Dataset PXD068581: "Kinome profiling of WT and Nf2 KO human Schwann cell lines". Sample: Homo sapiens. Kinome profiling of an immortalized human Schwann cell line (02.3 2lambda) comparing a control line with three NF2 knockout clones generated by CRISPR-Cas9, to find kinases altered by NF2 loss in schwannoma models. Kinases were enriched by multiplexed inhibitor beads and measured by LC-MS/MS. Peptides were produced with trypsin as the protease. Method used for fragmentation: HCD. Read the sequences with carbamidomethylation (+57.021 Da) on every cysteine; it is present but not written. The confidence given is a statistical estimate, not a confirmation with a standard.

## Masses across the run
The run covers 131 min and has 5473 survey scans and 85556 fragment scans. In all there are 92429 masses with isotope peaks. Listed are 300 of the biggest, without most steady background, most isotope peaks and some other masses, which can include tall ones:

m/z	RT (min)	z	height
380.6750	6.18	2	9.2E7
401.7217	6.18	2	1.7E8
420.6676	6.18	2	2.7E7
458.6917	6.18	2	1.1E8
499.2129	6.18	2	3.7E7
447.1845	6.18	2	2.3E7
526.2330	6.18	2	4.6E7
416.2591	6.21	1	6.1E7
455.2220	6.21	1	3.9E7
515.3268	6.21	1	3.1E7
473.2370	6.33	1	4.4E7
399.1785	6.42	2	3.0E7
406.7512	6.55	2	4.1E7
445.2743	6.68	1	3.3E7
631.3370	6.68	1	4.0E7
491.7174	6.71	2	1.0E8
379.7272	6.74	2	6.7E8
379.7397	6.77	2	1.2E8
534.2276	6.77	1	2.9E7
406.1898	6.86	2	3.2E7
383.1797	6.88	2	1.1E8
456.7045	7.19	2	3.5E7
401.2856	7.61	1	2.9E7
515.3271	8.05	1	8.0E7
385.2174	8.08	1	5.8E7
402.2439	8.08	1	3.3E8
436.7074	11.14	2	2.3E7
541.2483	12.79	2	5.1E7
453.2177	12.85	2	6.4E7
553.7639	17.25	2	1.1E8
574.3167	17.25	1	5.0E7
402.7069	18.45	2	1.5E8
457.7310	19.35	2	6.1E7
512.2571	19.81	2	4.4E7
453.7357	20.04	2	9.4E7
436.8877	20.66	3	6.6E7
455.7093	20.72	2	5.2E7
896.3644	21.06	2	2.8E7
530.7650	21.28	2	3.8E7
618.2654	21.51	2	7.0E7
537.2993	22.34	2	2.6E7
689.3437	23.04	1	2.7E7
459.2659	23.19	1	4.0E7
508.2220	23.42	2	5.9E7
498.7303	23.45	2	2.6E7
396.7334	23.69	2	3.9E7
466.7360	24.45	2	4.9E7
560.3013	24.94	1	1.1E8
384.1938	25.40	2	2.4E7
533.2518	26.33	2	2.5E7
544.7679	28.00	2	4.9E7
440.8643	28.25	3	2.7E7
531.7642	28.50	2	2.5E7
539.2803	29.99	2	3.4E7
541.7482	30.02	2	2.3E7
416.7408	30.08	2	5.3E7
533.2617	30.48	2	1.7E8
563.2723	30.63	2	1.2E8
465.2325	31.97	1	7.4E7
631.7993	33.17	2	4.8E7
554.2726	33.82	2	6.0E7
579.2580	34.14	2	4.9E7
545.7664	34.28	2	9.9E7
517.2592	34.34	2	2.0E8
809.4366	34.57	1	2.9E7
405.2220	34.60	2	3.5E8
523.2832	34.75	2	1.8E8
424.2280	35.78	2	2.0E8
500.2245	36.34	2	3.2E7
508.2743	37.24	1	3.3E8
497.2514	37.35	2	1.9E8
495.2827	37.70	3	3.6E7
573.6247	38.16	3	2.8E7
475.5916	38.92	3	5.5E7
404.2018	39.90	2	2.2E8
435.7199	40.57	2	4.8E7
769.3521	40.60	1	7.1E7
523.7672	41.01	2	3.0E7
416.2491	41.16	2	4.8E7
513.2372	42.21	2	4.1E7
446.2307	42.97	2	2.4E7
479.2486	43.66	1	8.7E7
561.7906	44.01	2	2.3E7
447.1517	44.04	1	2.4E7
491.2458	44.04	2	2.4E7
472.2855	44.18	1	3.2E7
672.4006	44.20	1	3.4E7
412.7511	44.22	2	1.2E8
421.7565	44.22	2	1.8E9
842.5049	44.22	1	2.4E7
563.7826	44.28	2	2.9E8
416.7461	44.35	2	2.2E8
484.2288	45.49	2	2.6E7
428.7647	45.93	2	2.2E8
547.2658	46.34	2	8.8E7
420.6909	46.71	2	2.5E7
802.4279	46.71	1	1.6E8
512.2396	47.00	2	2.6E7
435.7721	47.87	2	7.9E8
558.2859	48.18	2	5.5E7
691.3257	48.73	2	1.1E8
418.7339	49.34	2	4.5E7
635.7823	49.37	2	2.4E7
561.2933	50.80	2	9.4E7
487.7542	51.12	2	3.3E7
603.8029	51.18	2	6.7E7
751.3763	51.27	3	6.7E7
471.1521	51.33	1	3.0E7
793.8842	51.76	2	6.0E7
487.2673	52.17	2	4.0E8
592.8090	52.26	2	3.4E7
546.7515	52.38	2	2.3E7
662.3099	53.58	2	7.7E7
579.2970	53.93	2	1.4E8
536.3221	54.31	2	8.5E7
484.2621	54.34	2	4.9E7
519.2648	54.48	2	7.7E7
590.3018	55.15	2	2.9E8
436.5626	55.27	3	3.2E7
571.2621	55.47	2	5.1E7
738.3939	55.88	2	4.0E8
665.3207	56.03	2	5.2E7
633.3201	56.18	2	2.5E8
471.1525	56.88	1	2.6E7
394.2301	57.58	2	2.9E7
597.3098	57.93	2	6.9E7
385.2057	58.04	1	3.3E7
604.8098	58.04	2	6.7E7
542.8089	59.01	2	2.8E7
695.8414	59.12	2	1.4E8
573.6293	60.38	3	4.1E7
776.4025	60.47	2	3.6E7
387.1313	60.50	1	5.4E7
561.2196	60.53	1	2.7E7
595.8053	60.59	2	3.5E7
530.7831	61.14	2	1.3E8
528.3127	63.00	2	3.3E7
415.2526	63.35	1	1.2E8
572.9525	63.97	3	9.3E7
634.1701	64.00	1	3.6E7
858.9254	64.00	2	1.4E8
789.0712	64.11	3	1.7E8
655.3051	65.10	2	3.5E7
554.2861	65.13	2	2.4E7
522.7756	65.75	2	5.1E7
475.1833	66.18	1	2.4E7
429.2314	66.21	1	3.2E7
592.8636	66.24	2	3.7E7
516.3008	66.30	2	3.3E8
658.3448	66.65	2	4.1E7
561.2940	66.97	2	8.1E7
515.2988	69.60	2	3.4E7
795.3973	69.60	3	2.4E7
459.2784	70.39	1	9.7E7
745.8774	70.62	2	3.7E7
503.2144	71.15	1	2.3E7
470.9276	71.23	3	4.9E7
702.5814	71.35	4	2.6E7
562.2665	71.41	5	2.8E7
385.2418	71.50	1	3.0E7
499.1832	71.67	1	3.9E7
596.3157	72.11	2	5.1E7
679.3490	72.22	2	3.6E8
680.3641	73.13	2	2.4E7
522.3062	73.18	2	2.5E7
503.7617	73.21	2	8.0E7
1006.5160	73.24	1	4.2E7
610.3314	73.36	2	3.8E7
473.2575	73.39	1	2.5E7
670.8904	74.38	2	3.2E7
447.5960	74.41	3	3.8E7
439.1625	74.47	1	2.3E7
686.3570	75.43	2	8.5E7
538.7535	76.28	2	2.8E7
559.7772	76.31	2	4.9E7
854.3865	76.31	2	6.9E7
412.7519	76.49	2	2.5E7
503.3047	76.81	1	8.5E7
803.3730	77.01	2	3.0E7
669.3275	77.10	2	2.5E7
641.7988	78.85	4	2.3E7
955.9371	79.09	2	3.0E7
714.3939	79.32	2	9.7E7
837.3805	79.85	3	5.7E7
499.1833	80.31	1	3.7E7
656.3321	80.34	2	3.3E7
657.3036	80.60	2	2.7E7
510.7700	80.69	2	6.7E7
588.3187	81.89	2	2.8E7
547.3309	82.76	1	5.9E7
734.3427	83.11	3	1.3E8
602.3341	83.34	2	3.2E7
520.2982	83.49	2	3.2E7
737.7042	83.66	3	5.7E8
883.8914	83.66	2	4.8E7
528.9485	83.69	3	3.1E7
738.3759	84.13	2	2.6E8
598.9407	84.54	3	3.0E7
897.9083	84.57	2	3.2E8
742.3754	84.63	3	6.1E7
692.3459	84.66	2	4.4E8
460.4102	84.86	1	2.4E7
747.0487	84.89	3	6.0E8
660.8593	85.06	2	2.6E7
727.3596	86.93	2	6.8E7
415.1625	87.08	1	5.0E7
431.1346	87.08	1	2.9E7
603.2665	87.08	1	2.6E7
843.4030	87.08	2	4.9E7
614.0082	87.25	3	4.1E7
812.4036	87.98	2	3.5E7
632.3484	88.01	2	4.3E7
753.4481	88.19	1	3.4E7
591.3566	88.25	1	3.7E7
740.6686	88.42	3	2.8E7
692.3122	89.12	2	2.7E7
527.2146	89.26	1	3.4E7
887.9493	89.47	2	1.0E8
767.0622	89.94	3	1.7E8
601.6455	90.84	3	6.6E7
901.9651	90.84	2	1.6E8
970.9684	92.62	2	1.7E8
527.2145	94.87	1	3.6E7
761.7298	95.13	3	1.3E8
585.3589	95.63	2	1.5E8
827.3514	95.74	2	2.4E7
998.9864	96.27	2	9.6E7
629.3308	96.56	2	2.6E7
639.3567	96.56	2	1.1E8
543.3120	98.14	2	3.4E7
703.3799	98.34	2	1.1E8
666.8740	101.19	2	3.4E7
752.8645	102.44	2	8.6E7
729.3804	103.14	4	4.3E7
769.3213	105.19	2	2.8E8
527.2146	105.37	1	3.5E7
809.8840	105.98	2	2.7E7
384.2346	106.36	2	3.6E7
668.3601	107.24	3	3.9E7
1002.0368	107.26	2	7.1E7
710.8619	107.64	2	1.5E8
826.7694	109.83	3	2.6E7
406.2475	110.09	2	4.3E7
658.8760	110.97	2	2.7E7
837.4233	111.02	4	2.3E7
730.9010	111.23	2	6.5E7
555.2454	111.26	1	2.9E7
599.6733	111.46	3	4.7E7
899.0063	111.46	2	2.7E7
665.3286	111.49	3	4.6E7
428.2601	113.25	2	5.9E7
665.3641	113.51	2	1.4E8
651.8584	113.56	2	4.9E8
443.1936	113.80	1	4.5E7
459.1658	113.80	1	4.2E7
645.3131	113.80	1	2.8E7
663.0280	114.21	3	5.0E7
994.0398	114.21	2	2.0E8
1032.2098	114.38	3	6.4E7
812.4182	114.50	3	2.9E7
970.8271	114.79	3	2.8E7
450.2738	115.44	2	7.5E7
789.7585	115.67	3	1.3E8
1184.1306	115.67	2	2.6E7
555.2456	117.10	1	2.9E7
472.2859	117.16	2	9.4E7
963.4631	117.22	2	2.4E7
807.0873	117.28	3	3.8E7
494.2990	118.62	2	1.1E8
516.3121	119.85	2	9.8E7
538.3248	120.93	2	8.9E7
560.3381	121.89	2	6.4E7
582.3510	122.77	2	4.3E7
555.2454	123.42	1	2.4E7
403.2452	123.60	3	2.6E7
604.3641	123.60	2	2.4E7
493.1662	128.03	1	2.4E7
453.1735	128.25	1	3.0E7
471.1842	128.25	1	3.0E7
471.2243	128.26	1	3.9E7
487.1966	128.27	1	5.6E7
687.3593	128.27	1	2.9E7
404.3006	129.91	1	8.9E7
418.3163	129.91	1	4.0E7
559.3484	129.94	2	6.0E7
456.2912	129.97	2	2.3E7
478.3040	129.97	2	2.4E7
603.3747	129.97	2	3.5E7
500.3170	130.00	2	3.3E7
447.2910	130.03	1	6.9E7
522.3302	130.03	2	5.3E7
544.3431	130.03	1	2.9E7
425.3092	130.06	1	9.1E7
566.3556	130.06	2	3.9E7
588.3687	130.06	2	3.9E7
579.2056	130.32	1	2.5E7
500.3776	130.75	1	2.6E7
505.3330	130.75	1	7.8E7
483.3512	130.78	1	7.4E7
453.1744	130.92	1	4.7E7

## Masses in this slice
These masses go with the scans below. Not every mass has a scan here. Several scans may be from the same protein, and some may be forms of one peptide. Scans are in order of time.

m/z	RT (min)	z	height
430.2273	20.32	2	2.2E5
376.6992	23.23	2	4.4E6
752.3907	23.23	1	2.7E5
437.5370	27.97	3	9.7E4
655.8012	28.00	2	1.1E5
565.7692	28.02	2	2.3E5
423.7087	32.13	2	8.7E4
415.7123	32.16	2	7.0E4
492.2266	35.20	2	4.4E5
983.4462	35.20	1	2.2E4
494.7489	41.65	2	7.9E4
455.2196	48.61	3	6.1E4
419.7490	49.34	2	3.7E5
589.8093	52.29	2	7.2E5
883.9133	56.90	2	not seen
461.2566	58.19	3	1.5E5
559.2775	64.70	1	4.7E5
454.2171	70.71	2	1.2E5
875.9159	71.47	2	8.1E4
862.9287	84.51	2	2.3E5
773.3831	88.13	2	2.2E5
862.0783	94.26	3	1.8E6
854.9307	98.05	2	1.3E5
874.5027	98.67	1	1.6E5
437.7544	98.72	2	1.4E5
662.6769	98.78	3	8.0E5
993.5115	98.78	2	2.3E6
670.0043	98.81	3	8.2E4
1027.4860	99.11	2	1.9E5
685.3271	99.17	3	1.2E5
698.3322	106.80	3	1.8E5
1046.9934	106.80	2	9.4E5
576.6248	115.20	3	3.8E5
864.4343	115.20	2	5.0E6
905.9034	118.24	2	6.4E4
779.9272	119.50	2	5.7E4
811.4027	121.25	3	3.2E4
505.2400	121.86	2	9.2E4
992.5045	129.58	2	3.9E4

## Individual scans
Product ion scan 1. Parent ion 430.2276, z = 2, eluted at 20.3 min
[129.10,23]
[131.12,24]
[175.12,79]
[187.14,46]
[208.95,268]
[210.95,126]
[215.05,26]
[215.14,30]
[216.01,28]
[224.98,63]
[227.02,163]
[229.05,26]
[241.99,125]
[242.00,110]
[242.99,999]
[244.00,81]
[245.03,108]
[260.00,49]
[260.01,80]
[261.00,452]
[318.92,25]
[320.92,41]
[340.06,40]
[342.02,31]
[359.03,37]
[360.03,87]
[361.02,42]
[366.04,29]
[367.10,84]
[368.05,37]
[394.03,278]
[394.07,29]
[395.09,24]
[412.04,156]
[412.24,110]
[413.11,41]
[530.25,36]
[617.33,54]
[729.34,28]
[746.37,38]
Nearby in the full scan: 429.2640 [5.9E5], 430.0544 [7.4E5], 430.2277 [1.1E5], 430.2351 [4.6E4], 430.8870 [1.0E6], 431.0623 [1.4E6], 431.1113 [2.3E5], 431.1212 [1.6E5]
Ions assigned:
- y6, 746.37
- y1-H2O, 129.10
- y6-NH3, 729.34
Hits:
  LQNELDK | 50%
  IEIEAER | 5%
More than one sequence is compatible with the scan.

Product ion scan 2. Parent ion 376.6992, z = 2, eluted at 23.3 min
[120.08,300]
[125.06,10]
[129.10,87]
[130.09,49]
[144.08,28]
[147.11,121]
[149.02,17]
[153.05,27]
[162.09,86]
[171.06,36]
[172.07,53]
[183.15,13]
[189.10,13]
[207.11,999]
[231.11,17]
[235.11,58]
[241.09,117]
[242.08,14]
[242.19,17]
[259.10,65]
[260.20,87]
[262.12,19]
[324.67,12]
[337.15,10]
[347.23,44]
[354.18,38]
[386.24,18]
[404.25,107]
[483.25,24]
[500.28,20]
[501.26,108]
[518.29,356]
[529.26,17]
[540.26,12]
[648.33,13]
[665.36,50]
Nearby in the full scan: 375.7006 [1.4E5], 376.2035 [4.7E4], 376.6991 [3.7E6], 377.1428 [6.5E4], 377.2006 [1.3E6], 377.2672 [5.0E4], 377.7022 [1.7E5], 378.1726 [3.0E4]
Ions assigned:
- y1, 147.11
- y2, 260.20
- y3, 347.23
- y4, 404.25
- y5, 518.29
- y6, 665.36
- b2, 235.11
- y1-H2O, 129.10
- y1-NH3, 130.09
- y2-H2O, 242.19
- y4-H2O, 386.24
- y5-H2O, 500.28
- y5-NH3, 501.26
- y6-NH3, 648.33
- y6-NH3++, 324.67
- a2, 207.11
- internal-NG, 172.07
- internal-NGS-H2O, 241.09
- internal-NGS, 259.10
- internal-FN, 262.12
- imm(F), 120.08
Hits:
  SFNGSLK | 99%

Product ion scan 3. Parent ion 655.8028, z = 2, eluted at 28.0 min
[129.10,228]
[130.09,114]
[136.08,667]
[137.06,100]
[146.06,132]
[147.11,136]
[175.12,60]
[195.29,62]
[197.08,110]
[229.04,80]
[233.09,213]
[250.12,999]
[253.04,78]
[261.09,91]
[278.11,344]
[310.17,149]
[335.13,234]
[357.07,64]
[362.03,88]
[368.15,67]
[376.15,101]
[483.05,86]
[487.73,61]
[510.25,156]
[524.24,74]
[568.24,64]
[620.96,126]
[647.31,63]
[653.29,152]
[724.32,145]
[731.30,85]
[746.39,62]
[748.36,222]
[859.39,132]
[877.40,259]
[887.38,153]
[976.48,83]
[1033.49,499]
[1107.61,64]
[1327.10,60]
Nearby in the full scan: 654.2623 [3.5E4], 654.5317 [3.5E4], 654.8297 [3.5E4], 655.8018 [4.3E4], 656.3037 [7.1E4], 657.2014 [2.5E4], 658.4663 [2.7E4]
Ions assigned:
- y1, 147.11
- y2, 310.17
- y4, 510.25
- y5, 647.31
- y6, 748.36
- y7, 877.40
- y8, 976.48
- y9, 1033.49
- b2, 278.11
- b3, 335.13
- y1-H2O, 129.10
- y1-NH3, 130.09
- y7-H2O, 859.39
- b2-NH3, 261.09
- a2, 250.12
- internal-ETH, 368.15
- imm(Y), 136.08
Hits:
  NYGVETHEAYK | 99%

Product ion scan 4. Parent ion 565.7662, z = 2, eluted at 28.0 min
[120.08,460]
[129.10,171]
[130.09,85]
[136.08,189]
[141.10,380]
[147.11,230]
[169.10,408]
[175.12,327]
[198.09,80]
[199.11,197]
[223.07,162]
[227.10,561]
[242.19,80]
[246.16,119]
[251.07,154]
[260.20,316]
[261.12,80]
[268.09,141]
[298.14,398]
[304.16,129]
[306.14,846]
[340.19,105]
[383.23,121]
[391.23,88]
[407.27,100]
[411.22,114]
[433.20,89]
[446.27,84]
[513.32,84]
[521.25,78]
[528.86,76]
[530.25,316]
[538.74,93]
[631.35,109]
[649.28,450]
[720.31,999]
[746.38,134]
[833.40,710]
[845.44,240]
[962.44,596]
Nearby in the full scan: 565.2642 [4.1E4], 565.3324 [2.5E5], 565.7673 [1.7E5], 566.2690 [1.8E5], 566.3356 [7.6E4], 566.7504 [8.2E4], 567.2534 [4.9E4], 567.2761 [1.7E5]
Ions assigned:
- y1, 175.12
- y2, 304.16
- y3, 433.20
- y5, 649.28
- y6, 720.31
- y7, 833.40
- y8, 962.44
- y9++, 530.25
- b2, 169.10
- b3, 298.14
- b4, 411.22
- y9-H2O++, 521.25
- a2, 141.10
- a4, 383.23
- internal-PE-CO, 199.11
- internal-PE, 227.10
- internal-PEI, 340.19
Hits:
  APEIASEEER | 99%

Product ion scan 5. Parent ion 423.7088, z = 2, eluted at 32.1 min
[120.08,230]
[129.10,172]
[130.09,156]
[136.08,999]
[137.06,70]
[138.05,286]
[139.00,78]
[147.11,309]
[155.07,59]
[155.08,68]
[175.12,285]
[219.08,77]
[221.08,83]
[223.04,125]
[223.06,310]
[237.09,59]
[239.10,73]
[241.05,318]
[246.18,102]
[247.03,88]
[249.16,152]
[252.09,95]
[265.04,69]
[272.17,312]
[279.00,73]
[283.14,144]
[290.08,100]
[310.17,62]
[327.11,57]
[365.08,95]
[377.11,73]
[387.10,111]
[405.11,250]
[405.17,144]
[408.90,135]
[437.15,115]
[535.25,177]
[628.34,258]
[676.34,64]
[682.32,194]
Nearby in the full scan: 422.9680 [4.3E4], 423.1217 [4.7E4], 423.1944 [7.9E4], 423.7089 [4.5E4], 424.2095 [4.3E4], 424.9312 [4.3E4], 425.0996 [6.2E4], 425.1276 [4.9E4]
Ions assigned:
- y1, 175.12
- y2, 272.17
- y5, 628.34
- b2, 219.08
- b2-CH4SO, 155.08
Hits:
  AM(+15.99)NLEPR | 35%

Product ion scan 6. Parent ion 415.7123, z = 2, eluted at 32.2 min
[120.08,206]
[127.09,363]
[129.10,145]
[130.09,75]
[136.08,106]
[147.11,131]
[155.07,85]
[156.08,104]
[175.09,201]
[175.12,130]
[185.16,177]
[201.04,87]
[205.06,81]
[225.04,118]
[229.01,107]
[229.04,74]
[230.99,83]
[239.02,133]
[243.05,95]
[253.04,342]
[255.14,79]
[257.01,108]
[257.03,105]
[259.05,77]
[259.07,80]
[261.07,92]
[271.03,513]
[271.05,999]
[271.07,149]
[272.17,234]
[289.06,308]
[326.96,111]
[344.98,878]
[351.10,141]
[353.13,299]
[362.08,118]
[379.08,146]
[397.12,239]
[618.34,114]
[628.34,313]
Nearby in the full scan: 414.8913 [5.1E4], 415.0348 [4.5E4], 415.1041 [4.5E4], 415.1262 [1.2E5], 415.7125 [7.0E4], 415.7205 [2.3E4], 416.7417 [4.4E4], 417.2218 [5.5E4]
Ions assigned:
- y1, 175.12
- y2, 272.17
- y5, 628.34
- y2-NH3, 255.14
- a2, 175.09
Hits:
  AMNLEPR | 50%

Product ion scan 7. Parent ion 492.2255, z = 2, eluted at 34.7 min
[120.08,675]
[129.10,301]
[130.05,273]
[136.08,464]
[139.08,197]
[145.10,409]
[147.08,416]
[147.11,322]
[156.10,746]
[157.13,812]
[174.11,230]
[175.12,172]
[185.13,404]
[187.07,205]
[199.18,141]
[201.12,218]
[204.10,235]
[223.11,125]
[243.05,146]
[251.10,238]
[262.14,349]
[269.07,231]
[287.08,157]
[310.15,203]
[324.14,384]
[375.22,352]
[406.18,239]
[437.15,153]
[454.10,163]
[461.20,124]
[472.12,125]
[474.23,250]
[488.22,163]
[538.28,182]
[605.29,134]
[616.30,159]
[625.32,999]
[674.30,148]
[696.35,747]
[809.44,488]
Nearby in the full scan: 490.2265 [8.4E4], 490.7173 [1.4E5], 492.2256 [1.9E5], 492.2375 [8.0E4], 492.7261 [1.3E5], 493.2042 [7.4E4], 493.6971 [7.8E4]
Ions assigned:
- y1, 147.08
- y2, 204.10
- y4, 488.22
- y5, 674.30
- y6++, 406.18
- b3, 310.15
- y1-NH3, 130.05
- y2-NH3, 187.07
- a2, 145.10
- internal-HWH, 461.20
- imm(F), 120.08
Hits:
  TAHWHFGQ | 99%

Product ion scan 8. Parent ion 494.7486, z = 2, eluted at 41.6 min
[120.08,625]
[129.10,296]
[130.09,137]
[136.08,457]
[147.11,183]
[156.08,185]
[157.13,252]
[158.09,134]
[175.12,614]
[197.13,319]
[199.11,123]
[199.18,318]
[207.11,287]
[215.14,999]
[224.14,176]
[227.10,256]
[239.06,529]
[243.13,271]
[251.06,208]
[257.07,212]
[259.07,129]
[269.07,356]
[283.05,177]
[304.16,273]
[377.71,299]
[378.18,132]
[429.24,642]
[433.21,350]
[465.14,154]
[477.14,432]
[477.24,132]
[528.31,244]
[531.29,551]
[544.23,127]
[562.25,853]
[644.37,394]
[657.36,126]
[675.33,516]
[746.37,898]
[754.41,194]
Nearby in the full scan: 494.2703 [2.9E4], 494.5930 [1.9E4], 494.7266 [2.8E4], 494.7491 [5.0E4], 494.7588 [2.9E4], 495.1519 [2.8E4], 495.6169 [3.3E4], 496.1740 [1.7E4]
Ions assigned:
- y1, 175.12
- y2, 304.16
- y3, 433.21
- y4, 562.25
- y5, 675.33
- y6, 746.37
- b2, 243.13
- y1-NH3, 158.09
- y4-H2O, 544.23
- a2, 215.14
Hits:
  ELALEEER | 99%

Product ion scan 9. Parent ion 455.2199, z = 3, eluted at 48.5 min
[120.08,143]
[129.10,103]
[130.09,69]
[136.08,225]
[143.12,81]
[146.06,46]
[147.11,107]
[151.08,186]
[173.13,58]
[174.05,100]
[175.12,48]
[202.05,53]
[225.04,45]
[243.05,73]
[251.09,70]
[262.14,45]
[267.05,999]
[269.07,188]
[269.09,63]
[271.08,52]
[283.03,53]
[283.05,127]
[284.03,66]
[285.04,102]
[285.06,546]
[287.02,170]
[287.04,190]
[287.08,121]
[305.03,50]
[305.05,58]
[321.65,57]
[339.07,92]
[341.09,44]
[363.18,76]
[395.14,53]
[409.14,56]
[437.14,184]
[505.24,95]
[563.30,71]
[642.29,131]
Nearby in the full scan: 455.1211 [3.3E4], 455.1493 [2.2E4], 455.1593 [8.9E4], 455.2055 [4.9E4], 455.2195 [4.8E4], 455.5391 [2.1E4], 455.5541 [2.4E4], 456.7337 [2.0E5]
Ions assigned:
- y1, 147.11
- y2, 262.14
- y3, 363.18
- y5, 563.30
- y1-H2O, 129.10
- y1-NH3, 130.09
- imm(Y), 136.08
Hits:
  GNHSYLESLTDK | 80%

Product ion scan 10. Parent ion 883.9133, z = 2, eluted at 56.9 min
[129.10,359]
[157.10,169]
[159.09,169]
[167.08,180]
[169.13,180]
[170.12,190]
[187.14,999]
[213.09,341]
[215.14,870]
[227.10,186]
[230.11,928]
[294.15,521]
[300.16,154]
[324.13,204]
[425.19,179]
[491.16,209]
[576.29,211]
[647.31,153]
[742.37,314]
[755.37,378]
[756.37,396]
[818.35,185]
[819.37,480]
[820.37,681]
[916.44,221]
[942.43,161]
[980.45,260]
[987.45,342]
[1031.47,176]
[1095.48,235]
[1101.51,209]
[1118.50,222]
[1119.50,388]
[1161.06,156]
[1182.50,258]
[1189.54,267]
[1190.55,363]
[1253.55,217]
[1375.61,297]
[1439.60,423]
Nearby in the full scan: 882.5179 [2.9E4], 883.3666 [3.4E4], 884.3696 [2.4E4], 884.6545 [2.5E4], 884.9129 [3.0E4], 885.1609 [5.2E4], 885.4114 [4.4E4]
Ions assigned:
- y9, 980.45
- y10, 1095.48
- y11, 1182.50
- y12, 1253.55
- y14, 1439.60
- b2, 215.14
- y9-CH4SO, 916.44
- y10-CH4SO, 1031.47
- y11-CH4SO, 1118.50
- y12-CH4SO, 1189.54
- y14-CH4SO, 1375.61
- a2, 187.14
- internal-IGE, 300.16
- y12-CH4SO isotope, 1190.55
Hits:
  TLIGEASDGGTM(+15.99)ENLSR | 90%

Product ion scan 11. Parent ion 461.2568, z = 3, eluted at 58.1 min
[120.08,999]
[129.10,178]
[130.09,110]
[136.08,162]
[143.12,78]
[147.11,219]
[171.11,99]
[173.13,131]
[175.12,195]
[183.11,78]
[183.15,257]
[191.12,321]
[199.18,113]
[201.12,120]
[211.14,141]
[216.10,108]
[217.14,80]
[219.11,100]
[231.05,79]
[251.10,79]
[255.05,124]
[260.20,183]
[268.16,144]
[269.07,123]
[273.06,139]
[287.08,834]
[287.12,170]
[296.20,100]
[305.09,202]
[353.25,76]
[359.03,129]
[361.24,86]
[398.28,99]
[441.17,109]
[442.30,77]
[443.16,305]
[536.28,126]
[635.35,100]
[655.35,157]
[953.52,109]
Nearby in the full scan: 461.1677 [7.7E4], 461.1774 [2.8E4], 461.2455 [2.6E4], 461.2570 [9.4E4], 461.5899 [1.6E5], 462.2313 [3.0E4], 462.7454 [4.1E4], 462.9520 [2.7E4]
Ions assigned:
- y1, 147.11
- y6, 655.35
- y9, 953.52
- b2, 219.11
- y1-H2O, 129.10
- y1-NH3, 130.09
- a2, 191.12
- internal-PLG, 268.16
- imm(F), 120.08
Hits:
  FAPLGLQGSINHK | 80%

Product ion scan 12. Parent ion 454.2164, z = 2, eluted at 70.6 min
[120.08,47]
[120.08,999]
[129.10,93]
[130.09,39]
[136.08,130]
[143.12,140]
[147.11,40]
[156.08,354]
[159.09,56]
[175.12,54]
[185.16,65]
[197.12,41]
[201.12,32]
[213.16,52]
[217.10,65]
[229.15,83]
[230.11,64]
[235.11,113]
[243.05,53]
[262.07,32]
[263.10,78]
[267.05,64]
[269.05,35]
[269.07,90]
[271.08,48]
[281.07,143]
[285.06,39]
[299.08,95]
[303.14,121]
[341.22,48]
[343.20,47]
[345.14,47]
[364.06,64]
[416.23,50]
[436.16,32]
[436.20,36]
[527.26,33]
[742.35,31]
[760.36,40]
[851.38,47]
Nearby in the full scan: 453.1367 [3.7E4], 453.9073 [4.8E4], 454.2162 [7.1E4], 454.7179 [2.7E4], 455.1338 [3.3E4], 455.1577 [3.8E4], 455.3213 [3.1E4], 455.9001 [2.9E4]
Ions assigned:
- y1, 156.08
- y2, 303.14
- y3, 416.23
- y6, 760.36
- b2, 263.10
- y4-NH3, 527.26
- y6-H2O, 742.35
- a2, 235.11
- internal-TQ, 230.11
- internal-TQL, 343.20
- internal-DTQ, 345.14
- imm(F), 120.08
Hits:
  FDTQLFH | 99%

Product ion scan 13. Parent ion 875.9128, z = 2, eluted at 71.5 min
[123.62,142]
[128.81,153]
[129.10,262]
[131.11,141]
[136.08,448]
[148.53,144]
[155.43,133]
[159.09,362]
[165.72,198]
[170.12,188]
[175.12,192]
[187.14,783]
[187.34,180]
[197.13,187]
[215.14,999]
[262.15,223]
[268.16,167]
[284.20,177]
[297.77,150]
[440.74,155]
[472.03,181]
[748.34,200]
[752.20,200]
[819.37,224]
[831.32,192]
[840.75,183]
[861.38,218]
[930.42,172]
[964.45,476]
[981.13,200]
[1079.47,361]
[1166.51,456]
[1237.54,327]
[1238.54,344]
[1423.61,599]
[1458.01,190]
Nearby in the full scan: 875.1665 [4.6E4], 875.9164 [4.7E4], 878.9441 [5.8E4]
Compared with scan 10, this peptide measures about 16.00 Da lighter. Shared peaks include scan 10's b2. Shifted by that mass: that scan's y9 to 964.45, y10 to 1079.47, y11 to 1166.51, y12 to 1237.54, y14 to 1423.61.
Ions assigned:
- y1, 175.12
- y2, 262.15
- y9, 964.45
- y10, 1079.47
- y11, 1166.51
- y12, 1237.54
- y14, 1423.61
- b2, 215.14
- b2-H2O, 197.13
- a2, 187.14
- internal-LIG, 284.20
- y12 isotope, 1238.54
Hits:
  TLIGEASDGGTMENLSR | 99%

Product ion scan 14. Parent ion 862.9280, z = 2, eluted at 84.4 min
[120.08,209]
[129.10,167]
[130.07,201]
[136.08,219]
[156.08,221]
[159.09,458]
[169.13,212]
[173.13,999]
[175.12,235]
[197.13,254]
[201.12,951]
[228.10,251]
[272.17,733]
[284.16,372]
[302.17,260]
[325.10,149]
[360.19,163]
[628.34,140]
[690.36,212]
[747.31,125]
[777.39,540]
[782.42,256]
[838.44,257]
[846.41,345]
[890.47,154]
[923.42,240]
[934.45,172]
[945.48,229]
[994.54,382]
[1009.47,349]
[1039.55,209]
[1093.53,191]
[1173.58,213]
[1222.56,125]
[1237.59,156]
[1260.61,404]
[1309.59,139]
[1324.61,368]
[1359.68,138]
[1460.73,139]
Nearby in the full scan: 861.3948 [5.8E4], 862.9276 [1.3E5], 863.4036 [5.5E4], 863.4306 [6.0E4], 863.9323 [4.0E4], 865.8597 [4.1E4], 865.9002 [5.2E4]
Ions assigned:
- y1, 175.12
- y2, 272.17
- y5, 628.34
- y7, 846.41
- y8, 1009.47
- y10, 1237.59
- y11, 1324.61
- b2, 201.12
- b3, 302.17
- y7-CH4SO, 782.42
- y8-CH4SO, 945.48
- y10-CH4SO, 1173.58
- y11-CH4SO, 1260.61
- y13-CH4SO, 1460.73
- b3-H2O, 284.16
- a2, 173.13
- imm(Y), 136.08
Hits:
  TVTVSDLYAM(+15.99)NLEPR | 99%

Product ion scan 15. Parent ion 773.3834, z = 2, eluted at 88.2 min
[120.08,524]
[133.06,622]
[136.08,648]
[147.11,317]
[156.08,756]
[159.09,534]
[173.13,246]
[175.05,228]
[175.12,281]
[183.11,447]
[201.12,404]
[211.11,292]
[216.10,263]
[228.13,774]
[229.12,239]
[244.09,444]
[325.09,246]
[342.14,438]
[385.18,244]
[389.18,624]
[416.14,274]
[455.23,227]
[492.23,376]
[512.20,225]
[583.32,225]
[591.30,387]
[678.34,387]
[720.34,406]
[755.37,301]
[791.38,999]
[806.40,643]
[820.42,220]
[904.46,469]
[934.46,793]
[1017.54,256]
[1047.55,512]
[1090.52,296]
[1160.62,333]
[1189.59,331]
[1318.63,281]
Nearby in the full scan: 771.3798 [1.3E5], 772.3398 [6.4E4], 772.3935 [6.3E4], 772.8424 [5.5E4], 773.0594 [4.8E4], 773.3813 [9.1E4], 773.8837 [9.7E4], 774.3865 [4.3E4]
Ions assigned:
- y1, 147.11
- y4, 492.23
- y5, 591.30
- y6, 720.34
- y7, 791.38
- y8, 904.46
- y9, 1017.54
- y11, 1189.59
- y12, 1318.63
- b2, 228.13
- b2-NH3, 211.11
- b5-NH3, 512.20
- internal-NEGD, 416.14
Hits:
  INEGDLIAEVETDK | 99%

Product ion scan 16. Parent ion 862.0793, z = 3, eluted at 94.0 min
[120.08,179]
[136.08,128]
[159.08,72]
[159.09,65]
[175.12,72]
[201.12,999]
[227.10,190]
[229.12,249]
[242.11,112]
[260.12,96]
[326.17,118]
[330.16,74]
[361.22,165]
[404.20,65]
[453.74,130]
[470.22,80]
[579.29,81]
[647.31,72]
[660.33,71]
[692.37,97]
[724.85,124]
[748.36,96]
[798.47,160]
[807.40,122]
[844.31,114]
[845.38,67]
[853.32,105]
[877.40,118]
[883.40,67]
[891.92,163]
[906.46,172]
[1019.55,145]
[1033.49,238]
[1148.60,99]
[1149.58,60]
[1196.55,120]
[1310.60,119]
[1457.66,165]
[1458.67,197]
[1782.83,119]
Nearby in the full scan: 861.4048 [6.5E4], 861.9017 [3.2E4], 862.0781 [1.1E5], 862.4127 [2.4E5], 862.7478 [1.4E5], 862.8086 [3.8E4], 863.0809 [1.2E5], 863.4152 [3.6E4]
Relative to scan 3, this peptide measures about 1273.63 Da heavier. Recurring here: scan 3's y5, y6, y7 and y9.
Ions assigned:
- y5, 647.31
- y6, 748.36
- y7, 877.40
- y9, 1033.49
- y10, 1196.55
- y11, 1310.60
- y12, 1457.66
- y15, 1782.83
- y15++, 891.92
- b2, 229.12
- b3, 330.16
- y15-NH3++, 883.40
- b5-H2O, 470.22
- a2, 201.12
- internal-TG, 159.08
- internal-PE, 227.10
- internal-TGT-H2O, 242.11
- internal-TGT, 260.12
- internal-PEV, 326.17
- imm(F), 120.08
- imm(Y), 136.08
- y12 isotope, 1458.67
Hits:
  DITGTLSNPEVFNYGVETHEAYK | 90%

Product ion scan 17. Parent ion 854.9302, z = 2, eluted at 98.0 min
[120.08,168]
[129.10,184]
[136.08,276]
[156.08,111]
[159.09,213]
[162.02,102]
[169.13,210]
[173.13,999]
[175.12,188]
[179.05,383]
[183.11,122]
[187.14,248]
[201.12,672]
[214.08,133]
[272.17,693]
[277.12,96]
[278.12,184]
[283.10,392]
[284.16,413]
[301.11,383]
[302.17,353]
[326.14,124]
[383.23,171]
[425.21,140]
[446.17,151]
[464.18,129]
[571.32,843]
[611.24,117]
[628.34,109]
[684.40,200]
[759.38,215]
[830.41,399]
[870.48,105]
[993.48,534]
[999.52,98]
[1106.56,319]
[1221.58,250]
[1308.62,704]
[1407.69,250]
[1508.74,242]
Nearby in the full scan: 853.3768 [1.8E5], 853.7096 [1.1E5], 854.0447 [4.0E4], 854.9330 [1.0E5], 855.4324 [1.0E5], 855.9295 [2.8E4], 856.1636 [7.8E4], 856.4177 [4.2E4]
Against scan 14, this peptide measures about 16.00 Da lighter. The peaks in common include scan 14's b2, b3, y1, y2 and y5. Shifted by that mass: that scan's y7 to 830.41, y8 to 993.48, y10 to 1221.58, y11 to 1308.62.
Ions assigned:
- y1, 175.12
- y2, 272.17
- y5, 628.34
- y6, 759.38
- y7, 830.41
- y8, 993.48
- y9, 1106.56
- y10, 1221.58
- y11, 1308.62
- y12, 1407.69
- y13, 1508.74
- b2, 201.12
- b3, 302.17
- b2-H2O, 183.11
- b3-H2O, 284.16
- b4-H2O, 383.23
- a2, 173.13
- imm(Y), 136.08
Hits:
  TVTVSDLYAMNLEPR | 99%

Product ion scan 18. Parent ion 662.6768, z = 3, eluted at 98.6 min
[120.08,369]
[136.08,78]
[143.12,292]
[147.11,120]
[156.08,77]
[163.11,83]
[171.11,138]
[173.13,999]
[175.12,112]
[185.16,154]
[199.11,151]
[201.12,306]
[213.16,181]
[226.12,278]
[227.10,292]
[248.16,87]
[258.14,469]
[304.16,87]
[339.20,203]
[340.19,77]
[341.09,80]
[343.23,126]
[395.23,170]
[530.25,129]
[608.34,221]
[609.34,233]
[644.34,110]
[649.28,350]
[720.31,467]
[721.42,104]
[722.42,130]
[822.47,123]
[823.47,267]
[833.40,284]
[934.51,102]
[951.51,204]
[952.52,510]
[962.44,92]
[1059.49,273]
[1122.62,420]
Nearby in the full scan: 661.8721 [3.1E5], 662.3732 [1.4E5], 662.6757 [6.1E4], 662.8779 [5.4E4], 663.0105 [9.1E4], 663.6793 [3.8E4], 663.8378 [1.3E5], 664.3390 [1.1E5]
Compared with scan 4, this peptide measures about 855.49 Da heavier. Recurring here: scan 4's y1, y2, y5, y6, y7, y8 and y9++.
Ions assigned:
- y1, 175.12
- y2, 304.16
- y5, 649.28
- y6, 720.31
- y7, 833.40
- y8, 962.44
- y9, 1059.49
- y9++, 530.25
- b2, 213.16
- a2, 185.16
- internal-PQI, 339.20
- internal-PEI, 340.19
- internal-PQISFA, 644.34
- imm(F), 120.08
Hits:
  VLAPQISFAPEIASEEER | 90%

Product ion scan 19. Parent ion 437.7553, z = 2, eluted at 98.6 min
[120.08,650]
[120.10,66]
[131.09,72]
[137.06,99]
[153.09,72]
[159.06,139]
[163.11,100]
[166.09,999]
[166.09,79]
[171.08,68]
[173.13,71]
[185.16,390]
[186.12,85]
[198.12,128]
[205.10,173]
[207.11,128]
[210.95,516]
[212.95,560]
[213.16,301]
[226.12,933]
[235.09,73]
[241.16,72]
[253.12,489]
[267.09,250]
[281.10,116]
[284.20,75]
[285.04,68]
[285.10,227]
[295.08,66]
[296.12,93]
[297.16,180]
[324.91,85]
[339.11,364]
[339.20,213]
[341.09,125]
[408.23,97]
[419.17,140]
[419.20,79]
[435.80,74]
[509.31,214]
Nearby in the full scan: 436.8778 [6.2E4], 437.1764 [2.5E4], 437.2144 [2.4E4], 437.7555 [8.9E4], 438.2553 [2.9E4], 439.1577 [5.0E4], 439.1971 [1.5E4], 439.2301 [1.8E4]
Ions assigned:
- y1, 166.09
- y2, 253.12
- b2, 213.16
- b3, 284.20
- b5, 509.31
- a2, 185.16
- internal-APQ, 297.16
- internal-PQI, 339.20
- imm(F), 120.08
Hits:
  VLAPQISF | 98%

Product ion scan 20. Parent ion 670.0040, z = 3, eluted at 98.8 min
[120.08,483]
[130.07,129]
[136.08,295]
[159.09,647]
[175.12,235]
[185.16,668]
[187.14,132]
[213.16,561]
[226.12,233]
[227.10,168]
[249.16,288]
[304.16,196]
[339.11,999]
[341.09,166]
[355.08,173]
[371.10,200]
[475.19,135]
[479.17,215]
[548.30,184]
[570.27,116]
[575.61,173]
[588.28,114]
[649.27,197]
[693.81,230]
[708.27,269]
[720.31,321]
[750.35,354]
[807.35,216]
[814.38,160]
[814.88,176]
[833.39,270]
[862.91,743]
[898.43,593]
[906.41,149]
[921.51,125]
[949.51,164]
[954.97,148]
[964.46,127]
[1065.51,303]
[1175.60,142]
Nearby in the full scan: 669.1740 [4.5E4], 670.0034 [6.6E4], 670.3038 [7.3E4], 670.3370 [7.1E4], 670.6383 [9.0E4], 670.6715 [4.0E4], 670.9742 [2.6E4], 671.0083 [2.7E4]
Relative to scan 18, the neutral mass is about 21.98 Da heavier. Shared peaks include scan 18's b2, y1, y2, y5, y6 and y7.
Ions assigned:
- y1, 175.12
- y2, 304.16
- y5, 649.27
- y6, 720.31
- y7, 833.39
- y12++, 693.81
- y13++, 750.35
- y14++, 814.38
- y15++, 862.91
- y15+++, 575.61
- y16++, 898.43
- y17++, 954.97
- b2, 213.16
- b11, 1175.60
- a2, 185.16
- internal-PQ, 226.12
- imm(F), 120.08
- y14++ isotope, 814.88
Hits:
  VLAPQISFAPEIASEEER + a sodium ion in place of a proton (+21.982 Da) (site open) | 90%

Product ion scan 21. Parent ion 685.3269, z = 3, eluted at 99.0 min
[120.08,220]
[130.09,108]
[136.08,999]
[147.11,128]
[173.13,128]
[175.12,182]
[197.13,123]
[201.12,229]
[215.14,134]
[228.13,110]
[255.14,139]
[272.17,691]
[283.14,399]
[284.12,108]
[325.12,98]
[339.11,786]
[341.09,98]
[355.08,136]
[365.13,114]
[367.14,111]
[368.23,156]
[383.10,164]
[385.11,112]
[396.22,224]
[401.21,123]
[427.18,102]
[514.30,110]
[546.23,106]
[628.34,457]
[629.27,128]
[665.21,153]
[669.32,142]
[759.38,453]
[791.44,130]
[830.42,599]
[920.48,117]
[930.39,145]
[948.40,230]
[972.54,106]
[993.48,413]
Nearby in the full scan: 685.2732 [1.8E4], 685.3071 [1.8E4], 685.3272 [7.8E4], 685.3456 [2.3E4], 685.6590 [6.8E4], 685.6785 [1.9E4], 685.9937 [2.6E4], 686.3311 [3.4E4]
Compared with scan 17, the neutral mass is about 345.11 Da heavier. Recurring here: scan 17's y1, y2, y5, y6, y7 and y8. Moved by the same mass: scan 17's b2 to 546.23 (b5 here).
Ions assigned:
- y1, 175.12
- y2, 272.17
- y3, 401.21
- y4, 514.30
- y5, 628.34
- y6, 759.38
- y7, 830.42
- y8, 993.48
- b5, 546.23
- b9, 948.40
- y2-NH3, 255.14
- b6-H2O, 629.27
- b9-H2O, 930.39
- internal-TV-CO, 173.13
- internal-TV, 201.12
- internal-NL, 228.13
- imm(Y), 136.08
Hits:
  QGCTVTVSDLYAMNLEPR | 99%

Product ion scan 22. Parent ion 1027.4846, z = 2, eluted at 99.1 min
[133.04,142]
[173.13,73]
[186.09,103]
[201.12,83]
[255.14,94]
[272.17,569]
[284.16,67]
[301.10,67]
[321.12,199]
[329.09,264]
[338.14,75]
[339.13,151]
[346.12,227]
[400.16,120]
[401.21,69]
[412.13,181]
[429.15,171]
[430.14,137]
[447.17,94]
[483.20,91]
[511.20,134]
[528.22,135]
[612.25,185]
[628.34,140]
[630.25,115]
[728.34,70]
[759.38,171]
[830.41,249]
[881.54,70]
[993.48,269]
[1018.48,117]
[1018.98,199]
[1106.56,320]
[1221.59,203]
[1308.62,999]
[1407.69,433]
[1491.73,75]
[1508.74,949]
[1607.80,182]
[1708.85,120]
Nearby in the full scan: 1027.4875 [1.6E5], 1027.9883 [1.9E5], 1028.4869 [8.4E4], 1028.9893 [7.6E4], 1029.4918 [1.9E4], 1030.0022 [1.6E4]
The same neutral mass as scan 21, in a different charge state and at about the same time. The peaks in common include that scan's y2, y3, y5, y6, y7 and y8.
Ions assigned:
- y2, 272.17
- y3, 401.21
- y5, 628.34
- y6, 759.38
- y7, 830.41
- y8, 993.48
- y9, 1106.56
- y10, 1221.59
- y11, 1308.62
- y12, 1407.69
- y13, 1508.74
- y14, 1607.80
- y15, 1708.85
- b2, 186.09
- b3, 346.12
- b4, 447.17
- y2-NH3, 255.14
- b3-NH3, 329.09
- b4-H2O, 429.15
- b4-NH3, 430.14
- b5-H2O, 528.22
- b6-NH3, 630.25
- b7-H2O, 728.34
- p-H2O++, 1018.48
- p-NH3++, 1018.98
- internal-TV-CO, 173.13
- internal-TV, 201.12
- imm(C(cam)), 133.04
Hits:
  QGCTVTVSDLYAMNLEPR | 99%

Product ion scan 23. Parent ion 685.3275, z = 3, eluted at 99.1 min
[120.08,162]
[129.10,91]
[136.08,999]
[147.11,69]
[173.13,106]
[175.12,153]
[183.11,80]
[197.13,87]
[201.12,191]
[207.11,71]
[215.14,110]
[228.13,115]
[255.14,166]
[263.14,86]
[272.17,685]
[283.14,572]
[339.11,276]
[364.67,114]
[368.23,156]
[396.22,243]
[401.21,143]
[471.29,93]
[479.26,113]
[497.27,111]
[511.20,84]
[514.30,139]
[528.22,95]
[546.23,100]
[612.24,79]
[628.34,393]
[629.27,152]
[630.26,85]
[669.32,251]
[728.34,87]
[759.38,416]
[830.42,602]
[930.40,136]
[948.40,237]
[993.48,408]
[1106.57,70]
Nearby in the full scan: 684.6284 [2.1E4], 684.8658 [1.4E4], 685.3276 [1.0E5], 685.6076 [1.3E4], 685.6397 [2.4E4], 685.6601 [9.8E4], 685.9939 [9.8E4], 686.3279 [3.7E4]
The same precursor as scan 21 and at about the same time. Recurring here: scan 21's y1, y2, y3, y4, y5, y6, y7 and y8.
Ions assigned:
- y1, 175.12
- y2, 272.17
- y3, 401.21
- y4, 514.30
- y5, 628.34
- y6, 759.38
- y7, 830.42
- y8, 993.48
- y9, 1106.57
- b5, 546.23
- b9, 948.40
- y2-NH3, 255.14
- y4-NH3, 497.27
- b5-H2O, 528.22
- b6-H2O, 629.27
- b7-H2O, 728.34
- b9-H2O, 930.40
- internal-TV-CO, 173.13
- internal-TV-H2O, 183.11
- internal-TV, 201.12
- internal-NL, 228.13
- imm(Y), 136.08
Hits:
  QGCTVTVSDLYAMNLEPR | 99%

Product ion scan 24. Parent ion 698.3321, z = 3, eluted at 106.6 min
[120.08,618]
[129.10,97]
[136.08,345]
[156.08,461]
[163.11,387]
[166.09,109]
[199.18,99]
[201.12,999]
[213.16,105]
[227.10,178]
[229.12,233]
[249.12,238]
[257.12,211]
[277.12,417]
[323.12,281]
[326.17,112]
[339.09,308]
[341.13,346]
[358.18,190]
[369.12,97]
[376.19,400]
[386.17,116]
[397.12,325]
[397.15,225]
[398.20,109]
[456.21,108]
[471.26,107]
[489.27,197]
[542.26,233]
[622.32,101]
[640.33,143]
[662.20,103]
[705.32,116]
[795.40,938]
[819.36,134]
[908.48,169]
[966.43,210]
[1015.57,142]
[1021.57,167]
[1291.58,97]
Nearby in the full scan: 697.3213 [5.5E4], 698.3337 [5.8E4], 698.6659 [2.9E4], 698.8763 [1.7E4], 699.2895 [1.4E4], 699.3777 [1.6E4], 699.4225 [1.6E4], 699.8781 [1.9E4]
Compared with scan 16, this peptide measures about 491.24 Da lighter. Recurring here: that scan's b2. Shifted by that mass: that scan's y6 to 257.12 (y2 here), y7 to 386.17 (y3 here), y9 to 542.26 (y5 here), y10 to 705.32 (y6 here), y11 to 819.36 (y7 here).
Ions assigned:
- y1, 156.08
- y2, 257.12
- y3, 386.17
- y5, 542.26
- y6, 705.32
- y7, 819.36
- y8, 966.43
- b2, 229.12
- a2, 201.12
- internal-PEV, 326.17
- internal-EVF-H2O, 358.18
- internal-EVF, 376.19
- imm(F), 120.08
- imm(Y), 136.08
Hits:
  DITGTLSNPEVFNYGVETH | 99%

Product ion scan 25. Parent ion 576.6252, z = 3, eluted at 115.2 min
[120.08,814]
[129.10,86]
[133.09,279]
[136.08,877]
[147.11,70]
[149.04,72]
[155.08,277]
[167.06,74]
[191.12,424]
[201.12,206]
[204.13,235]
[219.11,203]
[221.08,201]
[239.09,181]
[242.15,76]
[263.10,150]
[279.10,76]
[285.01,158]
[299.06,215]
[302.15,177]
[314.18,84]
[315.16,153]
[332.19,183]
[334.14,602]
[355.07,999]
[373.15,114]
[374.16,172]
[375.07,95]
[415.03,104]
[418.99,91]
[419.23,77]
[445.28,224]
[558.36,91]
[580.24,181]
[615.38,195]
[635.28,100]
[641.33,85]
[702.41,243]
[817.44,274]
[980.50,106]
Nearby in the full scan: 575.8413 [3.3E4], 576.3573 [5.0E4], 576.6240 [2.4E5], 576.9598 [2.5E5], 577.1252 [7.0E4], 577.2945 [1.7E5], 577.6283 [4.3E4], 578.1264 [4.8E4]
Ions assigned:
- y1, 147.11
- y2, 204.13
- y3, 332.19
- y4, 445.28
- y5, 558.36
- y6, 615.38
- y7, 702.41
- y8, 817.44
- y9, 980.50
- y12++, 641.33
- b2, 219.11
- b3, 334.14
- y1-H2O, 129.10
- y3-H2O, 314.18
- y3-NH3, 315.16
- a2, 191.12
- internal-PG, 155.08
- internal-LQ, 242.15
- internal-FD, 263.10
- internal-YD, 279.10
- internal-PGF, 302.15
- internal-PGFYD, 580.24
- imm(F), 120.08
- imm(Y), 136.08
Hits:
  AFDIPGFYDSGLLQGK | 99%

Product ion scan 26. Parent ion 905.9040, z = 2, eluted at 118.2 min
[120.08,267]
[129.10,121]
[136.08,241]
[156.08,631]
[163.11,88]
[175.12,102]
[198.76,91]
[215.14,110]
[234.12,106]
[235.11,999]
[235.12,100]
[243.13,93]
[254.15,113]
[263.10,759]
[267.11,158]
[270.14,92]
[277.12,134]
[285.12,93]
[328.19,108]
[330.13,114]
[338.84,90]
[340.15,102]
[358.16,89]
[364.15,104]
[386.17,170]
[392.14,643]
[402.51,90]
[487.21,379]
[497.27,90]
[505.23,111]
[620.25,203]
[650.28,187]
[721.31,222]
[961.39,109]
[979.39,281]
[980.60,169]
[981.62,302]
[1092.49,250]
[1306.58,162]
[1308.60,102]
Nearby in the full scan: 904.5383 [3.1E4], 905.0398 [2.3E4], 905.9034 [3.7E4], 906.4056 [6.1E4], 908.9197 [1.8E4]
Ions assigned:
- y1, 156.08
- y2, 285.12
- y3, 386.17
- y4, 487.21
- y5, 650.28
- y6, 721.31
- y8, 979.39
- y9, 1092.49
- y11, 1306.58
- b2, 263.10
- b3, 392.14
- b4, 505.23
- b5, 620.25
- y2-H2O, 267.11
- y8-H2O, 961.39
- a2, 235.11
- a3, 364.15
- internal-EL-CO, 215.14
- internal-EL, 243.13
- internal-FE, 277.12
- internal-LDV, 328.19
- internal-EEA, 330.13
- internal-ELD-H2O, 340.15
- internal-ELD, 358.16
- imm(F), 120.08
- imm(Y), 136.08
Hits:
  DFELDVLEEAYTTEH | 99%

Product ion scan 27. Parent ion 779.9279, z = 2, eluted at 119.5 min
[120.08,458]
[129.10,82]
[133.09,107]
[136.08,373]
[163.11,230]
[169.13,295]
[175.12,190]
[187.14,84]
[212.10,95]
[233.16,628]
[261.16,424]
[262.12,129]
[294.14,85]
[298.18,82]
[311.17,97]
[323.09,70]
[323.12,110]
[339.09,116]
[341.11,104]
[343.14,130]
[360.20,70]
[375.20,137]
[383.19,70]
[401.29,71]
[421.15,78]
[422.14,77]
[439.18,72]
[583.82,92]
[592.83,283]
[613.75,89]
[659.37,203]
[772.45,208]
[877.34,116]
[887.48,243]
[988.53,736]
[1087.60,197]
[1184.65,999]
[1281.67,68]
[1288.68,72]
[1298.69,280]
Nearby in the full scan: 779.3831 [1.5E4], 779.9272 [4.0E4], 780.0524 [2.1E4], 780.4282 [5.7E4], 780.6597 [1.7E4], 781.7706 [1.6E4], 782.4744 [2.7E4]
Ions assigned:
- y1, 175.12
- y3, 401.29
- y5, 659.37
- y6, 772.45
- y7, 887.48
- y8, 988.53
- y9, 1087.60
- y10, 1184.65
- y10++, 592.83
- y11, 1298.69
- b2, 261.16
- b3, 375.20
- y10-H2O++, 583.82
- y11-NH3, 1281.67
- a2, 233.16
- internal-NP, 212.10
- internal-FN, 262.12
- internal-PVT, 298.18
- internal-NPV, 311.17
- imm(F), 120.08
Hits:
  LFNPVTDIEEIIR | 99%

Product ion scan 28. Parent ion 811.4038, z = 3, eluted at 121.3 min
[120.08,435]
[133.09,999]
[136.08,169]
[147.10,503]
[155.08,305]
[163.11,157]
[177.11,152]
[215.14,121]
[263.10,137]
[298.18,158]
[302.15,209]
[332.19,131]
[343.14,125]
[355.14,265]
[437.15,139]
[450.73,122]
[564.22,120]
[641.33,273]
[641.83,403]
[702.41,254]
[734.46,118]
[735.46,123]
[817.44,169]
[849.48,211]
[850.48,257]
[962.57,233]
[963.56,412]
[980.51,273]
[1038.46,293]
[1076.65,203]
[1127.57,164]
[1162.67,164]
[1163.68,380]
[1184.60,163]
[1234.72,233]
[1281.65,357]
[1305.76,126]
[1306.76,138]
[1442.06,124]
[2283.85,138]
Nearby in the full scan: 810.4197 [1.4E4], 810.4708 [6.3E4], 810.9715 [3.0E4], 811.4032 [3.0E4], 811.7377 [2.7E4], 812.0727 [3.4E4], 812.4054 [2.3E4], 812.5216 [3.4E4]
Compared with scan 25, this peptide measures about 704.34 Da heavier. Recurring here: scan 25's y3, y7, y8, y9 and y12++. Shifted by that mass: scan 25's b3 to 1038.46 (b9 here).
Ions assigned:
- y3, 332.19
- y7, 702.41
- y8, 817.44
- y9, 980.51
- y10, 1127.57
- y11, 1184.60
- y12, 1281.65
- y12++, 641.33
- b9, 1038.46
- internal-PGF, 302.15
- imm(F), 120.08
- imm(Y), 136.08
- y12++ isotope, 641.83
Hits:
  VLCQGFAFDIPGFYDSGLLQGK | 90%

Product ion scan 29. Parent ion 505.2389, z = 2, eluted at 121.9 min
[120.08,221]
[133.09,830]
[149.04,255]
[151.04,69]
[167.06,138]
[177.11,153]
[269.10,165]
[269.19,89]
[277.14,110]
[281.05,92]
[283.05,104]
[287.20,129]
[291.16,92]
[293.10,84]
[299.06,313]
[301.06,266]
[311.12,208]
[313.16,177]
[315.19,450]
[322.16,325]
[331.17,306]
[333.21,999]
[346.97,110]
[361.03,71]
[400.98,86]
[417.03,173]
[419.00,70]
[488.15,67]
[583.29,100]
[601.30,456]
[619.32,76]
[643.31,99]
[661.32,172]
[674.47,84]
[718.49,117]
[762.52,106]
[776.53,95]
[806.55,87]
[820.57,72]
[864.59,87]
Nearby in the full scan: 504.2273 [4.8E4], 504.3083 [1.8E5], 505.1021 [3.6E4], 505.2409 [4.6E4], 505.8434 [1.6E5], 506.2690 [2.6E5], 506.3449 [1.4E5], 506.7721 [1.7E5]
Ions assigned: nothing assigned
Hits: unknown

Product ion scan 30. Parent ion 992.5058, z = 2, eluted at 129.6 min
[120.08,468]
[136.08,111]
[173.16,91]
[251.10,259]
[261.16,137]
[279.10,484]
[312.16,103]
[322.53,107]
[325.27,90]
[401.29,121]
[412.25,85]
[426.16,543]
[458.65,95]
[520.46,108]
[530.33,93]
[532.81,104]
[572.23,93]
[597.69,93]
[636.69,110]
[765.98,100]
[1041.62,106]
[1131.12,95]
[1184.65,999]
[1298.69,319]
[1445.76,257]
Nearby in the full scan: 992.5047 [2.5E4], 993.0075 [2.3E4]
Compared with scan 27, this peptide measures about 425.16 Da heavier. Shared peaks include that scan's y3, y10 and y11.
Ions assigned:
- y3, 401.29
- y4, 530.33
- y10, 1184.65
- y11, 1298.69
- y12, 1445.76
- b2, 279.10
- b3, 426.16
- a2, 251.10
- internal-FL, 261.16
- imm(F), 120.08
- imm(Y), 136.08
Hits:
  DYFLFNPVTDIEEIIR | 90%

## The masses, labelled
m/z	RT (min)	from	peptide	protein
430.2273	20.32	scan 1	LQNELDK (uncertain)	PRKG1, if the peptide is right
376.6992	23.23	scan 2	SFNGSLK	NQO2
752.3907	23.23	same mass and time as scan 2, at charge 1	SFNGSLK	NQO2
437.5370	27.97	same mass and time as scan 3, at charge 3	NYGVETHEAYK	NQO2
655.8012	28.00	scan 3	NYGVETHEAYK	NQO2
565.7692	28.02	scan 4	APEIASEEER	NQO2
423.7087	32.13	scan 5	AM(+15.99)NLEPR (only a guess)	NQO2, if the peptide is right
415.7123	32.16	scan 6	AMNLEPR (uncertain)	NQO2, if the peptide is right
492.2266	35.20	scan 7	TAHWHFGQ	NQO2
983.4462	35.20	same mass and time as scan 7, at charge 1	TAHWHFGQ	NQO2
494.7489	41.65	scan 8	ELALEEER	BECN1
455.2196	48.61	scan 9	GNHSYLESLTDK (uncertain)	BECN1, if the peptide is right
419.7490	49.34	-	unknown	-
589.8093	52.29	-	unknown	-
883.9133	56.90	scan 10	TLIGEASDGGTM(+15.99)ENLSR	BECN1
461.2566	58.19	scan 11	FAPLGLQGSINHK (uncertain)	GSDMA, if the peptide is right
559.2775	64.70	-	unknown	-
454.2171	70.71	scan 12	FDTQLFH	RAB9A
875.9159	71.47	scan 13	TLIGEASDGGTMENLSR	BECN1
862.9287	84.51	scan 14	TVTVSDLYAM(+15.99)NLEPR	NQO2
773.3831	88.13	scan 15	INEGDLIAEVETDK	DLAT
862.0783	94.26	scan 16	DITGTLSNPEVFNYGVETHEAYK	NQO2
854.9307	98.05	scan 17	TVTVSDLYAMNLEPR	NQO2
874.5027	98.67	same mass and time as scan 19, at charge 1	VLAPQISF	NQO2
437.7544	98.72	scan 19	VLAPQISF	NQO2
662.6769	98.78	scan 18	VLAPQISFAPEIASEEER	NQO2
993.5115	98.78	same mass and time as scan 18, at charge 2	VLAPQISFAPEIASEEER	NQO2
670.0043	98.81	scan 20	VLAPQISFAPEIASEEER and a sodium ion in place of a proton (+21.982 Da), position not fixed by the fragments	NQO2
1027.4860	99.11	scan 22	QGCTVTVSDLYAMNLEPR	NQO2
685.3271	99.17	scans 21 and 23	QGCTVTVSDLYAMNLEPR	NQO2
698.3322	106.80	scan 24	DITGTLSNPEVFNYGVETH	NQO2
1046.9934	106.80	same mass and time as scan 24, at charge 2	DITGTLSNPEVFNYGVETH	NQO2
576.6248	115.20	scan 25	AFDIPGFYDSGLLQGK	NQO2
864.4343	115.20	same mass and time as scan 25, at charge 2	AFDIPGFYDSGLLQGK	NQO2
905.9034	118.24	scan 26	DFELDVLEEAYTTEH	STT3A
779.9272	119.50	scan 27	LFNPVTDIEEIIR	SLC25A24
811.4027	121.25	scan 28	VLCQGFAFDIPGFYDSGLLQGK	NQO2
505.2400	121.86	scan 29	unknown	-
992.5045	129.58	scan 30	DYFLFNPVTDIEEIIR	SLC25A24

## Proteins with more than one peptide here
- Scans 2, 3, 4, 7, 14, 16, 17, 18, 19, 20, 21, 22, 23, 24, 25 and 28: 12 peptides of Ribosyldihydronicotinamide dehydrogenase [quinone] (NQO2, P16083). These scans cover residues 17-23, 33-50, 55-77, 120-141, 184-201 and 224-231 of its 231 residues. Scans 5 and 6 may belong here too.
- Scans 8, 10 and 13: 2 peptides of Beclin-1 (BECN1, Q14457). These scans cover residues 98-114 and 186-193 of its 450 residues. Scan 9 may belong here too.
- Scans 27 and 30: 2 peptides of Mitochondrial adenyl nucleotide antiporter SLC25A24 (SLC25A24, Q6NUK1). These scans cover residues 149-164 of its 477 residues.